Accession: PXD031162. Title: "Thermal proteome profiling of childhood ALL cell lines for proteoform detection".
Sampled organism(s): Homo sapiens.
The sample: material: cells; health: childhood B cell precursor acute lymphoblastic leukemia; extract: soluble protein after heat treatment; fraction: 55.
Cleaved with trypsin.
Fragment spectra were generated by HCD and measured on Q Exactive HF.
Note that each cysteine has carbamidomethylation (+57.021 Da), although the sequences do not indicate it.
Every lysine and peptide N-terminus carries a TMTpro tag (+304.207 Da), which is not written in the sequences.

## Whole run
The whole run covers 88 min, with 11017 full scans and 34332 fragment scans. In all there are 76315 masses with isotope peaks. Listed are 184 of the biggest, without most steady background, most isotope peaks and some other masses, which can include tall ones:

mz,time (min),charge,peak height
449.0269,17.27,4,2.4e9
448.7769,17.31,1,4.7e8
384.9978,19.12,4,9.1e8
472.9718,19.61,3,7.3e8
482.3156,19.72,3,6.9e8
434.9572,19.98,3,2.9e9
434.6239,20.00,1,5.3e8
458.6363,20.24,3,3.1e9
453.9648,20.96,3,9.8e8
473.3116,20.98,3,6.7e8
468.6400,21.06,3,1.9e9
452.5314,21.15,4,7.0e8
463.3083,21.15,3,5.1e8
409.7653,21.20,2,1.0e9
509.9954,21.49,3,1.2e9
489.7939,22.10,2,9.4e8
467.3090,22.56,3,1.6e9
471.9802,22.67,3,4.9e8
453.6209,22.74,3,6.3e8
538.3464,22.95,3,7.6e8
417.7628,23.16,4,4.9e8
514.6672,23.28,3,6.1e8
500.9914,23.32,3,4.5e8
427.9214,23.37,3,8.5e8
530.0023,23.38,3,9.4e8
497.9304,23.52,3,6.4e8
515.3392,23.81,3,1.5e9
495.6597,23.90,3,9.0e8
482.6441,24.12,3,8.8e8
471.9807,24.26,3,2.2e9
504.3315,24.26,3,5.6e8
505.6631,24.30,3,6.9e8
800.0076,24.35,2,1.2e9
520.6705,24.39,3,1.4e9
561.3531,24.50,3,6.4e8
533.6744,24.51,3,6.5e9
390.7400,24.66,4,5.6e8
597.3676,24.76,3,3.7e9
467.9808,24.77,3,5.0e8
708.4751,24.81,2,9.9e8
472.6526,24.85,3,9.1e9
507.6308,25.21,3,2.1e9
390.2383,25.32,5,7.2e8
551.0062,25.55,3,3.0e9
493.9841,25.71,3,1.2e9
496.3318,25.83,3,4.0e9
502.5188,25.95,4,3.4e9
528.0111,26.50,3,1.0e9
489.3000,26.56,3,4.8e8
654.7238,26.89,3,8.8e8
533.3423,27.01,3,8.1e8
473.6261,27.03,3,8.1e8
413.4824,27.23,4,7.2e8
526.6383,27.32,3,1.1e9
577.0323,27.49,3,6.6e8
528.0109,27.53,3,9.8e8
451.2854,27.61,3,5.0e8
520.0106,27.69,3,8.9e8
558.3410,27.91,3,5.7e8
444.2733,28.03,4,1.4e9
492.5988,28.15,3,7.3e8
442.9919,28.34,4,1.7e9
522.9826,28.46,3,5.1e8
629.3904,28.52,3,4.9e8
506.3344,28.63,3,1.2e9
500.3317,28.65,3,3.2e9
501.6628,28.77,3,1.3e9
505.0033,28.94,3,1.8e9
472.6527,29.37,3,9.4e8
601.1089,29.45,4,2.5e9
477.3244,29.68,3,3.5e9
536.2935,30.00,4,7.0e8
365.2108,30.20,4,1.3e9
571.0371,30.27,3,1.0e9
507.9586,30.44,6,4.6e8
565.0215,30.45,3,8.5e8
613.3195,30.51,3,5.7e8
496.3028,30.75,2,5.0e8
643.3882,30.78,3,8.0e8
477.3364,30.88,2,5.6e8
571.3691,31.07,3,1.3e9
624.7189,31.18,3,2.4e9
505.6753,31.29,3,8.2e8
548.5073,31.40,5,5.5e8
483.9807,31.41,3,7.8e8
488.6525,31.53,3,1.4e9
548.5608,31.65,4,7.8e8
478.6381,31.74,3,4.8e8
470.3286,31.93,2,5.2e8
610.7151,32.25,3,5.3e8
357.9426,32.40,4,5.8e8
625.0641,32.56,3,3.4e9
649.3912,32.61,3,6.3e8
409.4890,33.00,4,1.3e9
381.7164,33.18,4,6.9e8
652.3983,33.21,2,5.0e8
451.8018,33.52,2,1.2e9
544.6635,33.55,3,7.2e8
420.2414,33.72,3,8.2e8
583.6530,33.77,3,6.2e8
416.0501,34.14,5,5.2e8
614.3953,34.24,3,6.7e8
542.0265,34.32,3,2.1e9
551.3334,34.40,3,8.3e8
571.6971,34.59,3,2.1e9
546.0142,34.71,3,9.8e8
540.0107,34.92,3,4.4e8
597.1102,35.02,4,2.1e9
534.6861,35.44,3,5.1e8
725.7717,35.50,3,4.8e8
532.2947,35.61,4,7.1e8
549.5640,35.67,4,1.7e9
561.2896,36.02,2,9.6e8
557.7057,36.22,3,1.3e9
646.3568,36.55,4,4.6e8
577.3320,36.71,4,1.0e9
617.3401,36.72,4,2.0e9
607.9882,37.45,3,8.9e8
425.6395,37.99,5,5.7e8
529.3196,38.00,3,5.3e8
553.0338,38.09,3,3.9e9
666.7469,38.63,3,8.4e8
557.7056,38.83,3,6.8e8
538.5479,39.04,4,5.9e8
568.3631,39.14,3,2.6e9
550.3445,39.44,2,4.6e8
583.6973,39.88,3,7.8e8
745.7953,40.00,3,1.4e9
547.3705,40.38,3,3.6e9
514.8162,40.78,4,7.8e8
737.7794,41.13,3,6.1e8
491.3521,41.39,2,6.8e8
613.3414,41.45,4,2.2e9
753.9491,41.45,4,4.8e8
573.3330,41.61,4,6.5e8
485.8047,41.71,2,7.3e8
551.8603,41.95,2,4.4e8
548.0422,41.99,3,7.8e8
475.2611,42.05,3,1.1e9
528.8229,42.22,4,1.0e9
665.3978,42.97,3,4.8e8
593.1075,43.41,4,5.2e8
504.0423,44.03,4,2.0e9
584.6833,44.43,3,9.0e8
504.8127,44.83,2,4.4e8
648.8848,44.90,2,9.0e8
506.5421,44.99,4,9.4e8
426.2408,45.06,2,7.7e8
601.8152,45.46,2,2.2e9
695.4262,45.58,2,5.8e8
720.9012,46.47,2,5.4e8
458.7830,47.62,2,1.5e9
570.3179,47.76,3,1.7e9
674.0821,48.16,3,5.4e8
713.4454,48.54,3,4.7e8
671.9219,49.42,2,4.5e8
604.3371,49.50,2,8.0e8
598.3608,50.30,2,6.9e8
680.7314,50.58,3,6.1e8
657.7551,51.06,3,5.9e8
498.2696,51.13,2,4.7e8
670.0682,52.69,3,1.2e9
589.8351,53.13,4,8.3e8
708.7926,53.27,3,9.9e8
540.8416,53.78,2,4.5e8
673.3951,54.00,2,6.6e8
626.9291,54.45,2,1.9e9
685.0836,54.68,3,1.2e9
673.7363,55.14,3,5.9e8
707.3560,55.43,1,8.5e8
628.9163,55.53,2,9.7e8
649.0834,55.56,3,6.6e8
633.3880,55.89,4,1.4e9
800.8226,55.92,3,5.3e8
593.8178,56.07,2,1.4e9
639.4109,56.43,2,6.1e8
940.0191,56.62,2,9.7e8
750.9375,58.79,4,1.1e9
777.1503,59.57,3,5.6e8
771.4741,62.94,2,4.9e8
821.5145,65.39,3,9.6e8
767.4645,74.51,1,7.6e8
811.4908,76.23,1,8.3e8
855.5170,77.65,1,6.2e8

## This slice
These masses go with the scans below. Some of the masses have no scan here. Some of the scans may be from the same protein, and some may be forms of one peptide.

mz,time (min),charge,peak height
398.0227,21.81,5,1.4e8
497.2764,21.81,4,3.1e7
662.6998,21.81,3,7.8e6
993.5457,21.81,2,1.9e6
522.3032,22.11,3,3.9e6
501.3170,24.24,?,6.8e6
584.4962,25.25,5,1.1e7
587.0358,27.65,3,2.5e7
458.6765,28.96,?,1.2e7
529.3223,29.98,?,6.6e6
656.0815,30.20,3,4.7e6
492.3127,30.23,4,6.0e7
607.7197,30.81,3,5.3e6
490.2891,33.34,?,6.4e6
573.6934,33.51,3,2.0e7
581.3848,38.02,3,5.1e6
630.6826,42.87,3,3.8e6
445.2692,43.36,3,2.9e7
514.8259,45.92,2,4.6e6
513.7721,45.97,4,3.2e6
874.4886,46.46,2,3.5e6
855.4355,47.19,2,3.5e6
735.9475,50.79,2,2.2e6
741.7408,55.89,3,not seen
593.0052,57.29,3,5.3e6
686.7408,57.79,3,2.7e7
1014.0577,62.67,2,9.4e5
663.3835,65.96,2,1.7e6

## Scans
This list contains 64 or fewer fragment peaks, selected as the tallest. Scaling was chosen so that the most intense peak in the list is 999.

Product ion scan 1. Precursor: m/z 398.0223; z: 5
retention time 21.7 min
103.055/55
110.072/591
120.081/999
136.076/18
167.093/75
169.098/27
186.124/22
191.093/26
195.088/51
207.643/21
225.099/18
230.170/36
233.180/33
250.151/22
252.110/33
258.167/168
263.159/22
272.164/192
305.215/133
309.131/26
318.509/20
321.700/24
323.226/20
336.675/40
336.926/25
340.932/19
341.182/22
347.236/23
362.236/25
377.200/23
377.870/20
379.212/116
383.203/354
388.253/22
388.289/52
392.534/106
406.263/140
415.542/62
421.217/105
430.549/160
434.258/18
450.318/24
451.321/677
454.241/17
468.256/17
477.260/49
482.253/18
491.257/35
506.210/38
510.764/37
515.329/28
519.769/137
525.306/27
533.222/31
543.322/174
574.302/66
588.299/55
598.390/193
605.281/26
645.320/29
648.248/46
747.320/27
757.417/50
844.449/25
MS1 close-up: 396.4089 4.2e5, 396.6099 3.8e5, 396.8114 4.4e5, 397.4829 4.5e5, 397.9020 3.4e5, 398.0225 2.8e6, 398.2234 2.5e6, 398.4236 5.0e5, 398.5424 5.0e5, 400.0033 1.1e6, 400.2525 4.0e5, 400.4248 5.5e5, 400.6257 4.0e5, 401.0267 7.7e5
Best candidate: THVDSHGHNVFK
Certainty: secure, 99%
From: DNA replication licensing factor MCM2 (MCM2, P49736)
Fragment ions: 110.07 H immonium | 120.08 F immonium | 167.09 internal HG-CO | 195.09 internal HG | 225.10 internal SH | 252.11 internal HN | 263.16 b_2-H2O++ | 272.16 b_2++ | 305.22 tag ion | 309.13 internal GHN | 321.70 b_3++ | 379.21 b_4++ | 392.53 b_8+++ | 406.26 b_1+ | 430.55 b_9+++ | 451.32 y_1+ | 482.25 b_6-H2O++ | 491.26 b_6++ | 510.76 b_7-H2O++ | 515.33 a_2+ | 519.77 b_7++ | 525.31 b_2-H2O+ | 543.32 b_2+ | 588.30 b_8++ | 598.39 y_2+ | 645.32 b_9++ | 757.42 b_4+ | 844.45 b_5+

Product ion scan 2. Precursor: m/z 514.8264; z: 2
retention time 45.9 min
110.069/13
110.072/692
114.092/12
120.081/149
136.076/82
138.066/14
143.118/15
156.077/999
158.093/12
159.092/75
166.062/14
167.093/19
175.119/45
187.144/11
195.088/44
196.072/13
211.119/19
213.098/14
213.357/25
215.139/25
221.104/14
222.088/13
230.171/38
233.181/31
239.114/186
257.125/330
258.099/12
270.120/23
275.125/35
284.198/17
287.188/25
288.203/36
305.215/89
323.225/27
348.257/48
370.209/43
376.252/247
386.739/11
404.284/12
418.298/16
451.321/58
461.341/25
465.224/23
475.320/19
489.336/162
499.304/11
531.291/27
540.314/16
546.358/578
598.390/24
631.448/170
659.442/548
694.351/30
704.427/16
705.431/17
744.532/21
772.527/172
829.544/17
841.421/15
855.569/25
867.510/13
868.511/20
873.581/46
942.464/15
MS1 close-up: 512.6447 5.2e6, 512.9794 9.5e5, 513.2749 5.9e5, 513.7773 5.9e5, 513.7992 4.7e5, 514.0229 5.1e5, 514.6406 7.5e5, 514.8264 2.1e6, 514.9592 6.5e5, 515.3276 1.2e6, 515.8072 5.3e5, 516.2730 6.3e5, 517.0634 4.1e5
Best candidate: AIGIITH
Certainty: secure, 98%
From: Amyloid protein-binding protein 2 (APPBP2, Q92624)
Fragment ions: 110.07 H immonium | 138.07 y_1-H2O+ | 156.08 y_1+ | 187.14 internal IT-CO | 215.14 internal IT | 239.11 y_2-H2O+ | 257.13 y_2+ | 284.20 internal IGI | 305.22 tag ion | 348.26 a_1+ | 370.21 y_3+ | 376.25 b_1+ | 461.34 a_2+ | 489.34 b_2+ | 540.31 y_5+ | 546.36 b_3+ | 631.45 a_4+ | 659.44 b_4+ | 744.53 a_5+ | 772.53 b_5+ | 855.57 b_6-H2O+ | 873.58 b_6+

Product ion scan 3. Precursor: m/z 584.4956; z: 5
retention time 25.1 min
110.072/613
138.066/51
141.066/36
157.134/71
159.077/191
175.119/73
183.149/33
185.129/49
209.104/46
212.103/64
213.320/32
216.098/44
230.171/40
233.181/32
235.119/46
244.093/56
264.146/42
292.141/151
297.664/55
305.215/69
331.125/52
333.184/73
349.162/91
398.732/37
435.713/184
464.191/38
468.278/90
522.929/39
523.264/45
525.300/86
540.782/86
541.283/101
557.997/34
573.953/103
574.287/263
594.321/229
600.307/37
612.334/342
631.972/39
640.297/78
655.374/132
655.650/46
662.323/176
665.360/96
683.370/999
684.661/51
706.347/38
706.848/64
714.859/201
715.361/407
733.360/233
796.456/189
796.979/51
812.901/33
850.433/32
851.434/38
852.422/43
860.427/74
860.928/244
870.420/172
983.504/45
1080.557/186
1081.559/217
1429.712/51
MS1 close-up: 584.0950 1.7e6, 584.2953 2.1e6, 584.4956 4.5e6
Best candidate: YGSALASAGDPGHPNHPLHASQNSAR picked at isotope +2
Certainty: probable, 90%
Also possible: YGSALASAGDPGHPN(+0.98)HPLHASQNSAR picked at isotope +1 (outside chance, 10%)
A deamidated peptide is hard to tell from a heavier isotope of the unmodified one.
From: E3 ubiquitin-protein ligase UBR5 (UBR5, O95071)
Fragment ions for the first candidate: 110.07 H immonium | 141.07 internal SA-H2O | 157.13 internal AL-CO | 159.08 internal SA | 175.12 y_1+ | 185.13 internal AL | 209.10 internal HA | 212.10 internal PN | 216.10 internal SQ | 235.12 internal HP | 244.09 internal AGD | 292.14 internal PGH | 305.22 tag ion | 331.13 internal SAGD | 349.16 internal HPN | 435.71 y_8++ | 468.28 b_1+ | 525.30 b_2+ | 540.78 y_10++ | 541.28 y_10++ 13C | 573.95 y_16+++ | 574.29 y_16+++ 13C | 594.32 b_3-H2O+ | 600.31 y_11-H2O++ | 612.33 b_3+ | 640.30 internal PGHPNH | 655.37 a_4+ | 662.32 y_6+ | 665.36 b_4-H2O+ | 683.37 b_4+ | 706.35 y_13-NH3++ | 706.85 y_13-NH3++ 13C | 714.86 y_13++ | 715.36 y_13++ 13C | 733.36 y_7+ | 796.46 b_5+ | 860.43 y_16++ | 860.93 y_16++ 13C | 870.42 y_8+ | 983.50 y_9+ | 1080.56 y_10+ | 1081.56 y_10+ 13C

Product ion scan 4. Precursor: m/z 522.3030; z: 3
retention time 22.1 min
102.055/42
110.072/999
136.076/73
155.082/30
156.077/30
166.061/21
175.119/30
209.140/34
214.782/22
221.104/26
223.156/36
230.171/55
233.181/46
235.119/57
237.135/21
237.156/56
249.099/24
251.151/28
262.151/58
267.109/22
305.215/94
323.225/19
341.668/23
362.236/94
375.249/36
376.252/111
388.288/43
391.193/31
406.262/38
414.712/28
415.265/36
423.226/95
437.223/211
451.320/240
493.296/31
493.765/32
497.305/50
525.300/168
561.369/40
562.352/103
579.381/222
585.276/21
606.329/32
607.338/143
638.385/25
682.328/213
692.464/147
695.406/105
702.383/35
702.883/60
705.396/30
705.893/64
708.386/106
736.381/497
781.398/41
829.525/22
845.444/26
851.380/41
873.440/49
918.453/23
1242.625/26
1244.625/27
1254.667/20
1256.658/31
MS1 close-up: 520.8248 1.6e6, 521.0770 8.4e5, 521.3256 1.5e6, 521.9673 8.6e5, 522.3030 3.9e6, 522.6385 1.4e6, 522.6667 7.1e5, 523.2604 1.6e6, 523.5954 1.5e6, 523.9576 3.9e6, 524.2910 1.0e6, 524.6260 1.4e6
Best candidate: TSNEHLQK
Certainty: secure, 99%
From: Nucleoprotein TPR (TPR, P12270)
Fragment ions: 102.06 E immonium | 110.07 H immonium | 223.16 internal HL-CO | 249.10 internal EH-H2O | 251.15 internal HL | 267.11 internal EH | 305.22 tag ion | 406.26 b_1+ | 415.27 y_4++ | 437.22 b_5++ | 451.32 y_1+ | 493.30 b_2+ | 493.77 b_6++ | 561.37 y_2-H2O+ | 562.35 y_2-NH3+ | 579.38 y_2+ | 607.34 b_3+ | 692.46 y_3+ | 708.39 a_4+ | 736.38 b_4+ | 829.53 y_4+ | 845.44 a_5+ | 873.44 b_5+

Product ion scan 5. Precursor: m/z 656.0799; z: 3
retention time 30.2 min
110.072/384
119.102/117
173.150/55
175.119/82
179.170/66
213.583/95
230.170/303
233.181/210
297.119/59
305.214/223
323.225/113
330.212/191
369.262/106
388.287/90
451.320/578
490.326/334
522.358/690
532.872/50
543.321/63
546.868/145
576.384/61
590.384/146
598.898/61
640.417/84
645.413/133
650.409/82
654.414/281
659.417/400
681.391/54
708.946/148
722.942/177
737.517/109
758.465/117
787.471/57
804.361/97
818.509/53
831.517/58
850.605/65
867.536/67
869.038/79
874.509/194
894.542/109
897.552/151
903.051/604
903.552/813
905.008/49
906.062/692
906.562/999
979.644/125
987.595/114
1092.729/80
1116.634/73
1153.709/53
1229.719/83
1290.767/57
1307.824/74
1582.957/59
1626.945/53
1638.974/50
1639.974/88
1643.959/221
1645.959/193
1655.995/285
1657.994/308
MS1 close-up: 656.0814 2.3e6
Best candidate: KIEISQHAK
Certainty: secure, 99%
From: Large ribosomal subunit protein eL43 (RPL37A, P61513)
Fragment ions: 110.07 H immonium | 305.21 tag ion | 330.21 y_3++ | 369.26 b_1++ | 451.32 y_1+ | 490.33 b_3++ | 522.36 y_2+ | 546.87 b_4++ | 590.38 b_5++ | 645.41 b_6-H2O++ | 650.41 parent-NH3+++ | 654.41 b_6++ | 659.42 y_3+ | 722.94 b_7++ | 737.52 b_1+ | 758.47 b_8++ | 787.47 y_4+ | 850.61 b_2+ | 874.51 y_5+ | 979.64 b_3+ | 987.60 y_6+ | 1092.73 b_4+ | 1116.63 y_7+ | 1229.72 y_8+ | 1307.82 b_6+

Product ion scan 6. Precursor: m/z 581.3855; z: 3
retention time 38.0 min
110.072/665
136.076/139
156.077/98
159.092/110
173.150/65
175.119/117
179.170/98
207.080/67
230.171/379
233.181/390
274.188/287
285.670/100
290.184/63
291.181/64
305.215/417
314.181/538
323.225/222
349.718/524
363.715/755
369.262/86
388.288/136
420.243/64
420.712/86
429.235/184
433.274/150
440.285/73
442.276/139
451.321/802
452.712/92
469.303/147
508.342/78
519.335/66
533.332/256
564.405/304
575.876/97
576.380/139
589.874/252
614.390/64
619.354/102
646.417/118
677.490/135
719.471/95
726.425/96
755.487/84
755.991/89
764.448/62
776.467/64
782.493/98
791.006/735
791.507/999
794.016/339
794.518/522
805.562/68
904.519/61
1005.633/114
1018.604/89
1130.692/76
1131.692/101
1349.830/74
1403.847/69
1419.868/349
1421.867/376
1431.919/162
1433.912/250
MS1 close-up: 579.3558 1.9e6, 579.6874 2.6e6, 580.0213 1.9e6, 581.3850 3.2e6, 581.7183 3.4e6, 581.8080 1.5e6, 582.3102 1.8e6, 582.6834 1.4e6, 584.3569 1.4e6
Best candidate: KAEQLIK
Certainty: secure, 98%
From: Amyloid protein-binding protein 2 (APPBP2, Q92624)
Fragment ions: 305.22 tag ion | 369.26 b_1++ | 451.32 y_1+ | 469.30 b_3++ | 533.33 b_4++ | 564.41 y_2+ | 589.87 b_5++ | 646.42 b_6++ | 677.49 y_3+ | 1005.63 y_6+

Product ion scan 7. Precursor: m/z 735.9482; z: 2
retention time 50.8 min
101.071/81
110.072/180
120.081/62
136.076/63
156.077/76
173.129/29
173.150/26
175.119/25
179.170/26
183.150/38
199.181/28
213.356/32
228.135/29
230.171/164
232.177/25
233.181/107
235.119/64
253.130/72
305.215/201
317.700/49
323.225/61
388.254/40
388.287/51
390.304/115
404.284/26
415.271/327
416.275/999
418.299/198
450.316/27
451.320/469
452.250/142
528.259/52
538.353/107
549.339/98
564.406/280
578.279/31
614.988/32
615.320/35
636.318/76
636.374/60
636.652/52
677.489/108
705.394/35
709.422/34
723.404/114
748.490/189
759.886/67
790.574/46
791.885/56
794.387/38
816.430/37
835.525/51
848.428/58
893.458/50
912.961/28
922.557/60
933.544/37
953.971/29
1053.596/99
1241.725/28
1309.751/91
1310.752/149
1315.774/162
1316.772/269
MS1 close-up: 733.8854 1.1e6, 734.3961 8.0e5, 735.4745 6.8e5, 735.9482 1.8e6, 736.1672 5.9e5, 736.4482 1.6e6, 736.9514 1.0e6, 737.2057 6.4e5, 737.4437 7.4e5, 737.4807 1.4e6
Best candidate: IMSSPLSK
Certainty: secure, 99%
From: Ribosomal protein uL24-like (RPL26L1, Q9UNX3) (or a close relative)
Fragment ions: 305.22 tag ion | 390.30 a_1+ | 418.30 b_1+ | 451.32 y_1+ | 538.35 y_2+ | 549.34 b_2+ | 636.37 b_3+ | 705.39 b_4-H2O+ | 723.40 b_4+ | 748.49 y_4+ | 835.53 y_5+ | 922.56 y_6+ | 933.54 b_6+ | 1053.60 y_7+

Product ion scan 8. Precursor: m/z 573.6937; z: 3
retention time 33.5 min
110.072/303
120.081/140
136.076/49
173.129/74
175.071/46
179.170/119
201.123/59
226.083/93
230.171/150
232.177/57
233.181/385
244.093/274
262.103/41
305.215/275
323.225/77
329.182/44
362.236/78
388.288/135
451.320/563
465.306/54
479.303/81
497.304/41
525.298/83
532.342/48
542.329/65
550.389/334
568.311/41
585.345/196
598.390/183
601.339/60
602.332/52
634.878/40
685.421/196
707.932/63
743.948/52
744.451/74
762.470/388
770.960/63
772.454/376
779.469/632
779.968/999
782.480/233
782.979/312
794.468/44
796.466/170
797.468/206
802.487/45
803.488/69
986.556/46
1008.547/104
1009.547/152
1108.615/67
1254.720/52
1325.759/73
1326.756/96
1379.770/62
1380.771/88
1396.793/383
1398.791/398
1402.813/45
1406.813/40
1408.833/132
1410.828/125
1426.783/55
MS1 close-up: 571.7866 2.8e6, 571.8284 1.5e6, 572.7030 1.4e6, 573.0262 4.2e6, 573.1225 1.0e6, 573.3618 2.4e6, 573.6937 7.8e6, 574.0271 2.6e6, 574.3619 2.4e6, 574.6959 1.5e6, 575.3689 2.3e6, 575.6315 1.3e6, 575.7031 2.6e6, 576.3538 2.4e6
Best candidate: GYKPDVK
Certainty: probable, 95%
From: U4/U6.U5 tri-snRNP-associated protein 1 (SART1, O43290)
Fragment ions: 136.08 Y immonium | 305.22 tag ion | 362.24 b_1+ | 451.32 y_1+ | 479.30 b_3++ | 497.30 a_2+ | 525.30 b_2+ | 550.39 y_2+ | 585.35 b_5++ | 634.88 b_6++ | 744.45 y_4-H2O+ | 762.47 y_4+

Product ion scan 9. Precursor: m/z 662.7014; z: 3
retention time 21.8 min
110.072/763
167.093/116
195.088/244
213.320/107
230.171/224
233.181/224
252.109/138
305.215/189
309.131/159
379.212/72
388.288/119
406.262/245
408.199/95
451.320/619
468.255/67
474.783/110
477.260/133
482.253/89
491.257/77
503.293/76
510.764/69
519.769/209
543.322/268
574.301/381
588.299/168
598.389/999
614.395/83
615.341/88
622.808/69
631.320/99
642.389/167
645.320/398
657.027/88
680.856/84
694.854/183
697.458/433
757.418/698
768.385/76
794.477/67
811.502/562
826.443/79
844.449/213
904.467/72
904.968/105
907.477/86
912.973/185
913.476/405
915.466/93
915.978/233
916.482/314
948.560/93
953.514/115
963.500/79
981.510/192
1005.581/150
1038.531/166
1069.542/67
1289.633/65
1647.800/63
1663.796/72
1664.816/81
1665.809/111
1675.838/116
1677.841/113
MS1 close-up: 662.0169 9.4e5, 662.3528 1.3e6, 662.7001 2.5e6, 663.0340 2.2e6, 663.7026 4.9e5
The same neutral mass as scan 1, in a different charge state and at about the same time. Shared peaks include scan 1's b_4++, b_5+, b_6++, b_7++, b_8++, b_9++, y_1+ and y_2+.
Best candidate: THVDSHGHNVFK
Certainty: secure, 99%
From: DNA replication licensing factor MCM2 (MCM2, P49736)
Fragment ions: 110.07 H immonium | 167.09 internal HG-CO | 195.09 internal HG | 252.11 internal HN | 305.22 tag ion | 309.13 internal GHN | 379.21 b_4++ | 406.26 b_1+ | 408.20 internal GHNV | 451.32 y_1+ | 474.78 y_5++ | 482.25 b_6-H2O++ | 491.26 b_6++ | 503.29 y_6++ | 510.76 b_7-H2O++ | 519.77 b_7++ | 543.32 b_2+ | 588.30 b_8++ | 598.39 y_2+ | 614.40 a_3+ | 615.34 y_8++ | 642.39 b_3+ | 645.32 b_9++ | 657.03 parent-NH3+++ | 694.85 b_10++ | 697.46 y_3+ | 757.42 b_4+ | 768.39 b_11++ | 794.48 y_4-NH3+ | 811.50 y_4+ | 826.44 b_5-H2O+ | 844.45 b_5+ | 948.56 y_5+ | 953.51 a_6+ | 963.50 b_6-H2O+ | 981.51 b_6+ | 1005.58 y_6+ | 1038.53 b_7+ | 1289.63 b_9+

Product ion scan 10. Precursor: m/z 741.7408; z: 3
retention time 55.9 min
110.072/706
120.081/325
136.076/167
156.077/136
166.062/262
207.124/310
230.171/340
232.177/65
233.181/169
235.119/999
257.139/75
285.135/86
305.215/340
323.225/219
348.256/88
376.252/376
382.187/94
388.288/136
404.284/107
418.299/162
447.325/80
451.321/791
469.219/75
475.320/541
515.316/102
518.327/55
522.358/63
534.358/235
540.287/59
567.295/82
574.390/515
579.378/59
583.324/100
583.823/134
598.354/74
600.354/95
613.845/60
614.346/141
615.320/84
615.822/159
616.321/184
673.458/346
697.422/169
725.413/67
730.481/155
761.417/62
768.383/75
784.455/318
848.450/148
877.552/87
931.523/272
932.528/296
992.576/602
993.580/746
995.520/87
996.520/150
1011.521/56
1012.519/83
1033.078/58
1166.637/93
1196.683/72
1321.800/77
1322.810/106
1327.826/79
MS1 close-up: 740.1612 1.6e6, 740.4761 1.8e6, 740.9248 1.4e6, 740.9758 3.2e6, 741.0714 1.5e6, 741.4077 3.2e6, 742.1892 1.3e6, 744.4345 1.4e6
Best candidate: AVVVGFDPHFSYM(+15.99)K picked at isotope +2
Certainty: secure, 99%
From: Glycerol-3-phosphate phosphatase (PGP, A6NDG6)
Fragment ions: 110.07 H immonium | 120.08 F immonium | 136.08 Y immonium | 207.12 internal PH-CO | 235.12 internal PH | 257.14 internal HF-CO | 285.14 internal HF | 305.22 tag ion | 348.26 a_1+ | 376.25 b_1+ | 382.19 internal PHF | 447.33 a_2+ | 451.32 y_1+ | 469.22 internal PHFS | 475.32 b_2+ | 534.36 y_2-CH4SO+ | 574.39 b_3+ | 583.32 y_7-CH4SO++ | 583.82 y_7-CH4SO++ 13C | 598.35 y_2+ | 613.85 b_9++ | 614.35 b_9++ 13C | 615.32 y_7++ | 615.82 y_7++ 13C | 616.32 y_7++ 13C2 | 673.46 b_4+ | 697.42 y_3-CH4SO+ | 730.48 b_5+ | 761.42 y_3+ | 784.46 y_4-CH4SO+ | 848.45 y_4+ | 877.55 b_6+ | 931.52 y_5-CH4SO+ | 932.53 y_5-CH4SO+ 13C | 992.58 b_7+ | 993.58 b_7+ 13C | 995.52 y_5+ | 996.52 y_5+ 13C

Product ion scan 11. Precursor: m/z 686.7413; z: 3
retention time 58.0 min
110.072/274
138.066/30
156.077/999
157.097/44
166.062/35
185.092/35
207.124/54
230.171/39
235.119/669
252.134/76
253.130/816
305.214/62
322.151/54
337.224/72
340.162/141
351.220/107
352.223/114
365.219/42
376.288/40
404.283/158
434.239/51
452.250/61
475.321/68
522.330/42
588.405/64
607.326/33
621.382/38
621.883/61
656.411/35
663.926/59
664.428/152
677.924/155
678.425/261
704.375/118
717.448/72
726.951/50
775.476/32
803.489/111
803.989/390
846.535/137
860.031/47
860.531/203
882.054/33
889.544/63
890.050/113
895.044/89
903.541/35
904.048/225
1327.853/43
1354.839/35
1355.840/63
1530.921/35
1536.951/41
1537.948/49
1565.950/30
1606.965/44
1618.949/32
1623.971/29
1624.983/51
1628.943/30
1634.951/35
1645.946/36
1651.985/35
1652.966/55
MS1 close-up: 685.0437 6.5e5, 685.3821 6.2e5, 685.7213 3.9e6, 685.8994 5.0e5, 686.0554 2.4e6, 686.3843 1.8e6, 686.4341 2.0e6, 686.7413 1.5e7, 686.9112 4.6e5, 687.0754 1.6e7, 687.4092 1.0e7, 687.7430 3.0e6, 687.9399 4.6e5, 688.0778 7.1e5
Best candidate: VALEGLRPTIPPGISPH
Certainty: secure, 99%
From: Scaffold protein ILK (ILK, Q13418)
Fragment ions: 110.07 H immonium | 138.07 y_1-H2O+ | 156.08 y_1+ | 157.10 internal SP-CO | 185.09 internal SP | 235.12 y_2-H2O+ | 252.13 internal PPG | 253.13 y_2+ | 305.21 tag ion | 322.15 y_3-H2O+ | 340.16 y_3+ | 365.22 internal IPPG | 376.29 a_1+ | 404.28 b_1+ | 452.25 internal PPGIS | 475.32 b_2+ | 522.33 b_7++ | 588.41 b_3+ | 607.33 y_6+ | 621.38 b_9++ | 677.92 b_10++ | 704.38 y_7+ | 717.45 b_4+ | 803.49 b_13++ | 860.03 b_14++ | 903.54 b_15++ | 1354.84 b_10+

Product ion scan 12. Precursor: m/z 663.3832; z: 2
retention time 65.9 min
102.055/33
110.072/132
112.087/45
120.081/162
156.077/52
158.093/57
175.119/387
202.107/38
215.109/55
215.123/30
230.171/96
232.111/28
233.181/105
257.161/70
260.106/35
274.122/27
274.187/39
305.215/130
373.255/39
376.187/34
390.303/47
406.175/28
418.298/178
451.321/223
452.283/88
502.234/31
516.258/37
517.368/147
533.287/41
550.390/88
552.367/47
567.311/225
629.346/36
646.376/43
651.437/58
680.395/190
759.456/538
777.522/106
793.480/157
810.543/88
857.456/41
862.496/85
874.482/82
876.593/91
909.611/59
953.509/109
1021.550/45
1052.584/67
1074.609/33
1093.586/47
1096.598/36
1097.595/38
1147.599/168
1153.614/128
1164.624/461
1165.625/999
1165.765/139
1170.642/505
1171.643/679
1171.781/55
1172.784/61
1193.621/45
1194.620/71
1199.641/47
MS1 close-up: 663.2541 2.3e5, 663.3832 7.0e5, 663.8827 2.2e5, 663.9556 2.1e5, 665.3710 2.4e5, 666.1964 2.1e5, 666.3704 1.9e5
Best candidate: FDILCVVR
Certainty: secure, 99%
From: DNA replication licensing factor MCM2 (MCM2, P49736)
Fragment ions: 112.09 R-NH3 immonium | 120.08 F immonium | 158.09 y_1-NH3+ | 175.12 y_1+ | 257.16 y_2-NH3+ | 274.19 y_2+ | 305.22 tag ion | 373.26 y_3+ | 452.28 b_1+ | 502.23 internal DILC | 516.26 y_4-NH3+ | 533.29 y_4+ | 567.31 b_2+ | 629.35 y_5-NH3+ | 646.38 y_5+ | 680.40 b_3+ | 759.46 y_6+ | 793.48 b_4+ | 857.46 y_7-NH3+ | 874.48 y_7+ | 953.51 b_5+ | 1052.58 b_6+

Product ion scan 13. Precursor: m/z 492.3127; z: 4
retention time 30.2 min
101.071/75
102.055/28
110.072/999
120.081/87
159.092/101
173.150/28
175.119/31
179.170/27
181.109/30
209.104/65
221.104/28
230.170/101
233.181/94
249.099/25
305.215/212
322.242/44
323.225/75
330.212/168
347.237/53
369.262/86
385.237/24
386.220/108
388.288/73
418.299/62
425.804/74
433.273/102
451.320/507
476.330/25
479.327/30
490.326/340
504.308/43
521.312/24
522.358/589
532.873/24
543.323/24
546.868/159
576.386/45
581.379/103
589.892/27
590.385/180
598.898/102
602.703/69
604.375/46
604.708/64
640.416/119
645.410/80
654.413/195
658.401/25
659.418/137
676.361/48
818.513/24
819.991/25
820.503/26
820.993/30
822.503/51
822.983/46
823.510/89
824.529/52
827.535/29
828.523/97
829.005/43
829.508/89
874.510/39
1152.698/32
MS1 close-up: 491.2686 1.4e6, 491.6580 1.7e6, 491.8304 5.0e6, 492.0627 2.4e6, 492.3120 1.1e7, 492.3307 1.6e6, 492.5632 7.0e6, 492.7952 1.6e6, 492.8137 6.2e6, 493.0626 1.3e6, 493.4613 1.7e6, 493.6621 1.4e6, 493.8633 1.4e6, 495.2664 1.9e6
The same neutral mass as scan 5, at another charge and at about the same time. The peaks in common include that scan's b_4++, b_5++, b_6++, y_1+, y_2+, y_3+, y_3++ and y_5+.
Best candidate: KIEISQHAK
Certainty: secure, 99%
From: Large ribosomal subunit protein eL43 (RPL37A, P61513)
Fragment ions: 101.07 Q immonium | 102.06 E immonium | 110.07 H immonium | 181.11 internal HA-CO | 209.10 internal HA | 305.22 tag ion | 330.21 y_3++ | 369.26 b_1++ | 425.80 b_2++ | 451.32 y_1+ | 490.33 b_3++ | 522.36 y_2+ | 546.87 b_4++ | 581.38 b_5-H2O++ | 590.39 b_5++ | 645.41 b_6-H2O++ | 654.41 b_6++ | 659.42 y_3+ | 874.51 y_5+

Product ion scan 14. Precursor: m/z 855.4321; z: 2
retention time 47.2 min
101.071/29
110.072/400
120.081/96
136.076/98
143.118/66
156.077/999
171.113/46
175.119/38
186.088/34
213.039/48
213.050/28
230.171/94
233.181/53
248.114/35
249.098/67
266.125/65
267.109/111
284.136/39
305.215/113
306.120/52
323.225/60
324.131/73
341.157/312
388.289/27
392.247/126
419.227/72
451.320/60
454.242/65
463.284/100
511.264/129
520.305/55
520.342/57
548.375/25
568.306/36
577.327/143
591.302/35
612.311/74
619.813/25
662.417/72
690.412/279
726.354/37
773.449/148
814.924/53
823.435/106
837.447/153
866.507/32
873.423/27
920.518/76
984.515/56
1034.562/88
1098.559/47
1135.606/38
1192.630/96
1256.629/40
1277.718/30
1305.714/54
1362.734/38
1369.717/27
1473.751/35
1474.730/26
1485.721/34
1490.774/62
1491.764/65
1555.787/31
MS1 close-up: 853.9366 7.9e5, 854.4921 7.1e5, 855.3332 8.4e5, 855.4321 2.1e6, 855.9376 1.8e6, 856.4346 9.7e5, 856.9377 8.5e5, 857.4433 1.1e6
Best candidate: none found

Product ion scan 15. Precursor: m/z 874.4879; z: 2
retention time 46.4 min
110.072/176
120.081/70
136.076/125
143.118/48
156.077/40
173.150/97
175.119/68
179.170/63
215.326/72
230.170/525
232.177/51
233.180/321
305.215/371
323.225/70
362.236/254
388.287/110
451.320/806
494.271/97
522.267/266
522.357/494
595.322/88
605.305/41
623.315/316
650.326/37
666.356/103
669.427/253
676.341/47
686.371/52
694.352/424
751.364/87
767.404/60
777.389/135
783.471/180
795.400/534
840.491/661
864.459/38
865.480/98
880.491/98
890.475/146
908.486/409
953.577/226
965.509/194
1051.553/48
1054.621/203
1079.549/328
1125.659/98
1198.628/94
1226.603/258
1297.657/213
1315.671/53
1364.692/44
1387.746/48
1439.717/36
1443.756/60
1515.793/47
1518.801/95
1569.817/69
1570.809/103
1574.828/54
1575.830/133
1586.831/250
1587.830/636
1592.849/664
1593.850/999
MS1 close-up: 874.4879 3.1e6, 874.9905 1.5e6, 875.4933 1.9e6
Best candidate: GCTATLGNFAK
Certainty: secure, 99%
From: Small ribosomal subunit protein uS5 (RPS2, P15880)
Fragment ions: 120.08 F immonium | 305.22 tag ion | 362.24 b_1+ | 451.32 y_1+ | 494.27 a_2+ | 522.27 b_2+ | 522.36 y_2+ | 595.32 a_3+ | 605.31 b_3-H2O+ | 623.32 b_3+ | 666.36 a_4+ | 669.43 y_3+ | 676.34 b_4-H2O+ | 694.35 b_4+ | 767.40 a_5+ | 777.39 b_5-H2O+ | 783.47 y_4+ | 795.40 b_5+ | 840.49 y_5+ | 865.48 parent-H2O++ | 880.49 a_6+ | 890.48 b_6-H2O+ | 908.49 b_6+ | 953.58 y_6+ | 965.51 b_7+ | 1051.55 a_8+ | 1054.62 y_7+ | 1079.55 b_8+ | 1125.66 y_8+ | 1297.66 b_10+

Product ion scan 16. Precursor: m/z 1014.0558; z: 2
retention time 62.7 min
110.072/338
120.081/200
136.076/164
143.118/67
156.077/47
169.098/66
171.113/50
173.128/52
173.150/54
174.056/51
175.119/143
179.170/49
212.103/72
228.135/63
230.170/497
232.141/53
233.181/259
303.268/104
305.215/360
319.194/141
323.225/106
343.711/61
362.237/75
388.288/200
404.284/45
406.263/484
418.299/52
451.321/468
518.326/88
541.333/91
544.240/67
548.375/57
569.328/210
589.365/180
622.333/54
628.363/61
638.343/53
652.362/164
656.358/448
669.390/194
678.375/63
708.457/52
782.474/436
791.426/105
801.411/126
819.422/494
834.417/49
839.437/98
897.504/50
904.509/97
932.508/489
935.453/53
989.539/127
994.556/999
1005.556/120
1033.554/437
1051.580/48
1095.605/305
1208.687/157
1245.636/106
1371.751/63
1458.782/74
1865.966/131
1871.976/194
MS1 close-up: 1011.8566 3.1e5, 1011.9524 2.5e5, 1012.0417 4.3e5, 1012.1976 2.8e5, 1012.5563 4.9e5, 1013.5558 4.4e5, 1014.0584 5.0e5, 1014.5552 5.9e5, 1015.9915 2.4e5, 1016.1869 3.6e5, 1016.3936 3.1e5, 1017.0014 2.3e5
Best candidate: TYSYLTPDLW(+31.99)K
Certainty: probable, 90%
From: Small ribosomal subunit protein uS5 (RPS2, P15880)
Fragment ions: 136.08 Y immonium | 305.22 tag ion | 406.26 b_1+ | 451.32 y_1+ | 541.33 a_2+ | 544.24 internal PDLW(+31.99) | 569.33 b_2+ | 628.36 a_3+ | 638.34 b_3-H2O+ | 652.36 y_2-NH3+ | 656.36 b_3+ | 669.39 y_2+ | 782.47 y_3+ | 791.43 a_4+ | 801.41 b_4-H2O+ | 819.42 b_4+ | 897.50 y_4+ | 904.51 a_5+ | 932.51 b_5+ | 994.56 y_5+ | 1005.56 a_6+ | 1033.55 b_6+ | 1095.61 y_6+ | 1208.69 y_7+ | 1245.64 b_8+ | 1371.75 y_8+ | 1458.78 y_9+

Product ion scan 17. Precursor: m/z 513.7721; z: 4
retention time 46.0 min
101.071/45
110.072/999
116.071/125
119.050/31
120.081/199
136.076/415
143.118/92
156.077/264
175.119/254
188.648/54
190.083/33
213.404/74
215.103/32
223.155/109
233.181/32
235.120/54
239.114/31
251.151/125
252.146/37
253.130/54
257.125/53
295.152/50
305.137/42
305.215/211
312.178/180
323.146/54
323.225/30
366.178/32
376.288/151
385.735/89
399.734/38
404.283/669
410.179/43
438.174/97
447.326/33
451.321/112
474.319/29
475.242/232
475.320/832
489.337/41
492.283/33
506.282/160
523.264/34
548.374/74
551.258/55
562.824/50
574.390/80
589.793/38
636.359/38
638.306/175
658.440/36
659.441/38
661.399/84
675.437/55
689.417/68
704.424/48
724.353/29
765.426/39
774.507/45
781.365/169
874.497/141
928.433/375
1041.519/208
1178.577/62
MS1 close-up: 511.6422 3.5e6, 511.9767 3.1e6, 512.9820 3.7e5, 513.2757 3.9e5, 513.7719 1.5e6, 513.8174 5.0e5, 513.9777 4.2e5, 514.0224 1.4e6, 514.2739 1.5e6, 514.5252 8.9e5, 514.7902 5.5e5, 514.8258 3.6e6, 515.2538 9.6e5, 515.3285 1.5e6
Best candidate: VAVDGQHLFE(+14.02)YYHR
Certainty: probable, 90%
From: Galectin-9 (LGALS9, O00182)
Fragment ions: 101.07 Q immonium | 110.07 H immonium | 120.08 F immonium | 136.08 Y immonium | 175.12 y_1+ | 215.10 internal VD | 223.16 internal HL-CO | 251.15 internal HL | 295.15 y_2-NH3+ | 305.22 tag ion | 312.18 y_2+ | 323.15 internal GQH | 376.29 a_1+ | 404.28 b_1+ | 438.17 internal DGQH | 447.33 a_2+ | 475.24 y_3+ | 475.32 b_2+ | 506.28 b_7++ | 562.82 b_8++ | 574.39 b_3+ | 589.79 y_8++ | 636.36 b_9++ | 638.31 y_4+ | 689.42 b_4+ | 781.37 y_5+ | 874.50 b_6+ | 928.43 y_6+ | 1041.52 y_7+ | 1178.58 y_8+

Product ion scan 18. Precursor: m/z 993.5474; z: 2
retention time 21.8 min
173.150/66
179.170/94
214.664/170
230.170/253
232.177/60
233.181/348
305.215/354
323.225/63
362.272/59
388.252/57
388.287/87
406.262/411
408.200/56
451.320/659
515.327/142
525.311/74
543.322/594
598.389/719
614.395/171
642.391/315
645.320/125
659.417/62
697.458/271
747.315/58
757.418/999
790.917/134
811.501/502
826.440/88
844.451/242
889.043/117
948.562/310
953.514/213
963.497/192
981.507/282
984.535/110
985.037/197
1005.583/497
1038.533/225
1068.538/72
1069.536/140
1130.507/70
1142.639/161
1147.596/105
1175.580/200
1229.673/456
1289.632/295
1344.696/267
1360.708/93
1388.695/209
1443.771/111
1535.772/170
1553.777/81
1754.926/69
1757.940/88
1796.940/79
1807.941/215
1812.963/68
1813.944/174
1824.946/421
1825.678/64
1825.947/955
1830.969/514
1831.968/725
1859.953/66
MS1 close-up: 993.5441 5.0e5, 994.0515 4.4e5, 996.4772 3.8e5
Same neutral mass as scan 9, at another charge and at about the same time. Shared peaks include that scan's b_9+, b_9++, y_1+, y_2+, y_3+, y_4+, y_5+ and y_6+.
Best candidate: THVDSHGHNVFK
Certainty: secure, 99%
From: DNA replication licensing factor MCM2 (MCM2, P49736)
Fragment ions: 305.22 tag ion | 406.26 b_1+ | 408.20 internal GHNV | 451.32 y_1+ | 515.33 a_2+ | 525.31 b_2-H2O+ | 543.32 b_2+ | 598.39 y_2+ | 614.40 a_3+ | 642.39 b_3+ | 645.32 b_9++ | 697.46 y_3+ | 757.42 b_4+ | 790.92 y_11++ | 811.50 y_4+ | 826.44 b_5-H2O+ | 844.45 b_5+ | 948.56 y_5+ | 953.51 a_6+ | 963.50 b_6-H2O+ | 981.51 b_6+ | 984.54 parent-H2O++ | 985.04 parent-NH3++ | 1005.58 y_6+ | 1038.53 b_7+ | 1142.64 y_7+ | 1147.60 a_8+ | 1175.58 b_8+ | 1229.67 y_8+ | 1289.63 b_9+ | 1344.70 y_9+ | 1360.71 a_10+ | 1388.70 b_10+ | 1443.77 y_10+ | 1535.77 b_11+

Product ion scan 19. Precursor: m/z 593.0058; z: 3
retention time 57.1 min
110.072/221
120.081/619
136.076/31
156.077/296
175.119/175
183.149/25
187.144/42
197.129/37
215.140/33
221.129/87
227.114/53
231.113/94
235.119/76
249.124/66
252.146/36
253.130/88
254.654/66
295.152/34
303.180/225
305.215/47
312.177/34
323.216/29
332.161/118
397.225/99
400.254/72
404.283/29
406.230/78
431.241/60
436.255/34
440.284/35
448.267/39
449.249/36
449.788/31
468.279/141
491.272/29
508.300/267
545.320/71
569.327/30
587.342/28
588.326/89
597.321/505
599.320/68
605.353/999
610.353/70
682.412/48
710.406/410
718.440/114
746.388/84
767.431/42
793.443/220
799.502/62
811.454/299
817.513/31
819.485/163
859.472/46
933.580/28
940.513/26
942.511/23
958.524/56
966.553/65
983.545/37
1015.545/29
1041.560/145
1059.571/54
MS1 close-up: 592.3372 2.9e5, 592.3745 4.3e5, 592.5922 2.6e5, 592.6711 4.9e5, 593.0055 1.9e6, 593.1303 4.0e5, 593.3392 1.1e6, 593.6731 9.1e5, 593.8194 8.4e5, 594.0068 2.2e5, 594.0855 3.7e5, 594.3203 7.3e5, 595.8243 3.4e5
Best candidate: YEITFTLPPVHR
Certainty: secure, 99%
From: Adipose-secreted signaling protein (ADISSP, Q9GZN8)
Fragment ions: 110.07 H immonium | 120.08 F immonium | 136.08 Y immonium | 175.12 y_1+ | 187.14 internal IT-CO | 197.13 internal PV | 215.14 internal IT | 221.13 internal TF-CO | 231.11 internal TF-H2O | 249.12 internal TF | 254.65 y_4++ | 295.15 y_2-NH3+ | 303.18 y_5++ | 305.22 tag ion | 312.18 y_2+ | 431.24 internal PPVH | 440.28 a_1+ | 468.28 b_1+ | 491.27 y_4-NH3+ | 508.30 y_4+ | 569.33 a_2+ | 588.33 y_5-NH3+ | 597.32 b_2+ | 605.35 y_5+ | 682.41 a_3+ | 710.41 b_3+ | 718.44 y_6+ | 793.44 b_4-H2O+ | 811.45 b_4+ | 819.49 y_7+ | 940.51 b_5-H2O+ | 958.52 b_5+ | 966.55 y_8+ | 1041.56 b_6-H2O+ | 1059.57 b_6+

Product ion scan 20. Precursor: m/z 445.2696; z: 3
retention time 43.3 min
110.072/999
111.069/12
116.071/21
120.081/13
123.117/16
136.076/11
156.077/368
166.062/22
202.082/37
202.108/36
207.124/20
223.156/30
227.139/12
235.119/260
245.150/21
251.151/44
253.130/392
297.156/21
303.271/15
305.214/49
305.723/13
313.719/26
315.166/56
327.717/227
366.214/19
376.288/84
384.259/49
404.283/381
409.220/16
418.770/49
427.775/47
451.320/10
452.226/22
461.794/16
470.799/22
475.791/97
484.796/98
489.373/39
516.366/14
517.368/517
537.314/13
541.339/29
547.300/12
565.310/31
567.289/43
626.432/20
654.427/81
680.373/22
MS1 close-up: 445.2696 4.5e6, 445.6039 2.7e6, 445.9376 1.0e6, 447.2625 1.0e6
Best candidate: VIHLSNLPH
Certainty: secure, 99%
From: Matrin-3 (MATR3, P43243)
Fragment ions: 110.07 H immonium | 156.08 y_1+ | 202.08 internal SN | 223.16 internal IH-CO | 235.12 y_2-H2O+ | 251.15 internal IH | 253.13 y_2+ | 297.16 internal LSN-H2O | 305.21 tag ion | 315.17 internal LSN | 327.72 b_3++ | 366.21 y_3+ | 376.29 a_1+ | 384.26 b_4++ | 404.28 b_1+ | 409.22 y_7++ | 418.77 b_5-H2O++ | 427.78 b_5++ | 452.23 internal HLSN | 475.79 b_6-H2O++ | 484.80 b_6++ | 489.37 a_2+ | 517.37 b_2+ | 541.34 b_7++ | 567.29 y_5+ | 626.43 a_3+ | 654.43 b_3+ | 680.37 y_6+

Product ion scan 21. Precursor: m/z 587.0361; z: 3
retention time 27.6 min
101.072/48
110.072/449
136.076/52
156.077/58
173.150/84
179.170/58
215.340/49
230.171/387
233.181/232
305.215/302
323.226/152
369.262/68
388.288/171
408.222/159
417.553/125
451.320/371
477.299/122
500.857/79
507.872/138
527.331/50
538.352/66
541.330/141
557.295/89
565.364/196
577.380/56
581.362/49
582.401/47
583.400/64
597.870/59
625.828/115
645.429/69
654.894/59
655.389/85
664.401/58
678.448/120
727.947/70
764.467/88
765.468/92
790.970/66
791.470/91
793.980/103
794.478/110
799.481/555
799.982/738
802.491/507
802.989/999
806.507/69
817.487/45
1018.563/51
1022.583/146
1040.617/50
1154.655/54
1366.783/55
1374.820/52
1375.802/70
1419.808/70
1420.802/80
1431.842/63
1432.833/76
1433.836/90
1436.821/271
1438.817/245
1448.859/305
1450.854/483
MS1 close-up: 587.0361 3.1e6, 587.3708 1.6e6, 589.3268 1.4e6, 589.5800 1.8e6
Best candidate: KSEQLNK
Certainty: probable, 90%
From: Guanylate-binding protein 4 (GBP4, Q96PP9)
Fragment ions: 101.07 Q immonium | 305.22 tag ion | 369.26 b_1++ | 451.32 y_1+ | 477.30 b_3++ | 541.33 b_4++ | 565.36 y_2+ | 581.36 parent-NH3+++ | 597.87 b_5++ | 654.89 b_6++ | 678.45 y_3+ | 806.51 y_4+ | 1022.58 y_6+

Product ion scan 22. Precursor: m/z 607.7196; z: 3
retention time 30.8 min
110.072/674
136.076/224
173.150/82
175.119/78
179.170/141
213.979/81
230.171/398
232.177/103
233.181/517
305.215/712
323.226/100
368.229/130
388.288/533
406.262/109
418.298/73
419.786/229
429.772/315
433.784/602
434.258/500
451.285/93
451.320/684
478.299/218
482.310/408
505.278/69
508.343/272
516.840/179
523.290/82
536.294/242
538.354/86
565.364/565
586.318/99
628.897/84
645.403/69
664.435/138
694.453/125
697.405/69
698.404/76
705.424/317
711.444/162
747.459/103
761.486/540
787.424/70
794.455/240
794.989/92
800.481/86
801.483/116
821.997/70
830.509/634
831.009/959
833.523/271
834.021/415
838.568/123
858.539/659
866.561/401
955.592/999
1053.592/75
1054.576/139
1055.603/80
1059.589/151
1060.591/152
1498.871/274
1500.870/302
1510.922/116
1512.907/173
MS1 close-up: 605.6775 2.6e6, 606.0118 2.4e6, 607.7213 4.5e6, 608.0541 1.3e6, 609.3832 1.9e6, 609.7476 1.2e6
Best candidate: EKPPPVNK
Certainty: secure, 99%
From: Histone-lysine N-methyltransferase 2A (KMT2A, Q03164)
Fragment ions: 305.22 tag ion | 406.26 a_1+ | 429.77 y_5++ | 433.78 b_2++ | 434.26 b_1+ | 451.32 y_1+ | 478.30 y_6++ | 482.31 b_3++ | 505.28 internal PPPVN | 565.36 y_2+ | 628.90 b_6++ | 664.44 y_3+ | 694.45 y_7++ | 761.49 y_4+ | 838.57 a_2+ | 858.54 y_5+ | 866.56 b_2+ | 955.59 y_6+

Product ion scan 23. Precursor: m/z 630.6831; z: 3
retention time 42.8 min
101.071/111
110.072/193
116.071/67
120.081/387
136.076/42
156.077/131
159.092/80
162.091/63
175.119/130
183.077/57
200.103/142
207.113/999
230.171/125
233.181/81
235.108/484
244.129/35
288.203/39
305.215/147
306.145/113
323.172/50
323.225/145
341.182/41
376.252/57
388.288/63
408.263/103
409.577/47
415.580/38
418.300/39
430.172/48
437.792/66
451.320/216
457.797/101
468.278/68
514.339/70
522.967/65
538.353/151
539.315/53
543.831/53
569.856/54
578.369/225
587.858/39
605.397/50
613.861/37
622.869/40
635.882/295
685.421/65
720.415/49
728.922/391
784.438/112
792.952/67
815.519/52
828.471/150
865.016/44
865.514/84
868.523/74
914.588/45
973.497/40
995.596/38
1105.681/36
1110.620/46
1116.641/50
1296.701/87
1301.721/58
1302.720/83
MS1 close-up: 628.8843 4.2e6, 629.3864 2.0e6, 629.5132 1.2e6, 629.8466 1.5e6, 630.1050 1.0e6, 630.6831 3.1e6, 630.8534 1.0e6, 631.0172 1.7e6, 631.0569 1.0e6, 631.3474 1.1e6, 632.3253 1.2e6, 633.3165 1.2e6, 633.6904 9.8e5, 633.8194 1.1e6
Best candidate: unidentified

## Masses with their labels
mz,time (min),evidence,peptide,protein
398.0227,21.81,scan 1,THVDSHGHNVFK,MCM2
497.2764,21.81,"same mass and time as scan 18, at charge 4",THVDSHGHNVFK,MCM2
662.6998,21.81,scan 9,THVDSHGHNVFK,MCM2
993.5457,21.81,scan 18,THVDSHGHNVFK,MCM2
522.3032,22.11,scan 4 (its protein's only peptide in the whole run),TSNEHLQK,TPR (rests on one peptide)
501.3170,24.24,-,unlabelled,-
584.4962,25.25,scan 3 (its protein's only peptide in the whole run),YGSALASAGDPGHPNHPLHASQNSAR picked at isotope +2,UBR5 (rests on one peptide)
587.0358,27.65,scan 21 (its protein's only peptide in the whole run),KSEQLNK,GBP4 (rests on one peptide)
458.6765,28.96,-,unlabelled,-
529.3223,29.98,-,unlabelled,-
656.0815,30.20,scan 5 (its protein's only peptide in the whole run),KIEISQHAK,RPL37A (rests on one peptide)
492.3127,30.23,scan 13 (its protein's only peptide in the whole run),KIEISQHAK,RPL37A (rests on one peptide)
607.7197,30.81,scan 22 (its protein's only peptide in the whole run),EKPPPVNK,KMT2A (rests on one peptide)
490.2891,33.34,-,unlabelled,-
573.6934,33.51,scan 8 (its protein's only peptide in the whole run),GYKPDVK,SART1 (rests on one peptide)
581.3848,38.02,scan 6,KAEQLIK,APPBP2
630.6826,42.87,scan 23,unlabelled,-
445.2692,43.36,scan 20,VIHLSNLPH,MATR3
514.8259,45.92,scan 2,AIGIITH,APPBP2
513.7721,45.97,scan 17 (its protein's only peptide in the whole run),VAVDGQHLFE(+14.02)YYHR,LGALS9 (rests on one peptide)
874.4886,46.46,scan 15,GCTATLGNFAK,RPS2
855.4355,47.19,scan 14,unlabelled,-
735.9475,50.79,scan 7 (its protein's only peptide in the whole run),IMSSPLSK,RPL26L1 (or a close relative) (rests on one peptide)
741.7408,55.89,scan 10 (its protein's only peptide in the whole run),AVVVGFDPHFSYM(+15.99)K picked at isotope +2,PGP (rests on one peptide)
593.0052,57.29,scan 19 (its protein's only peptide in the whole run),YEITFTLPPVHR,ADISSP (rests on one peptide)
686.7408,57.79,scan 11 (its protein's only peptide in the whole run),VALEGLRPTIPPGISPH,ILK (rests on one peptide)
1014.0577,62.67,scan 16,TYSYLTPDLW(+31.99)K,RPS2
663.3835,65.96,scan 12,FDILCVVR,MCM2

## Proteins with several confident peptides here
- Scans 1, 9, 12 and 18: 2 peptides of DNA replication licensing factor MCM2 (MCM2, P49736). These scans cover residues 205-216 and 657-664 of its 904 residues.
- Scans 2 and 6: 2 peptides of Amyloid protein-binding protein 2 (APPBP2, Q92624). These scans cover residues 264-270 and 360-366 of its 585 residues.
- Scans 15 and 16: 2 peptides of Small ribosomal subunit protein uS5 (RPS2, P15880). These scans cover residues 228-238 and 247-257 of its 293 residues.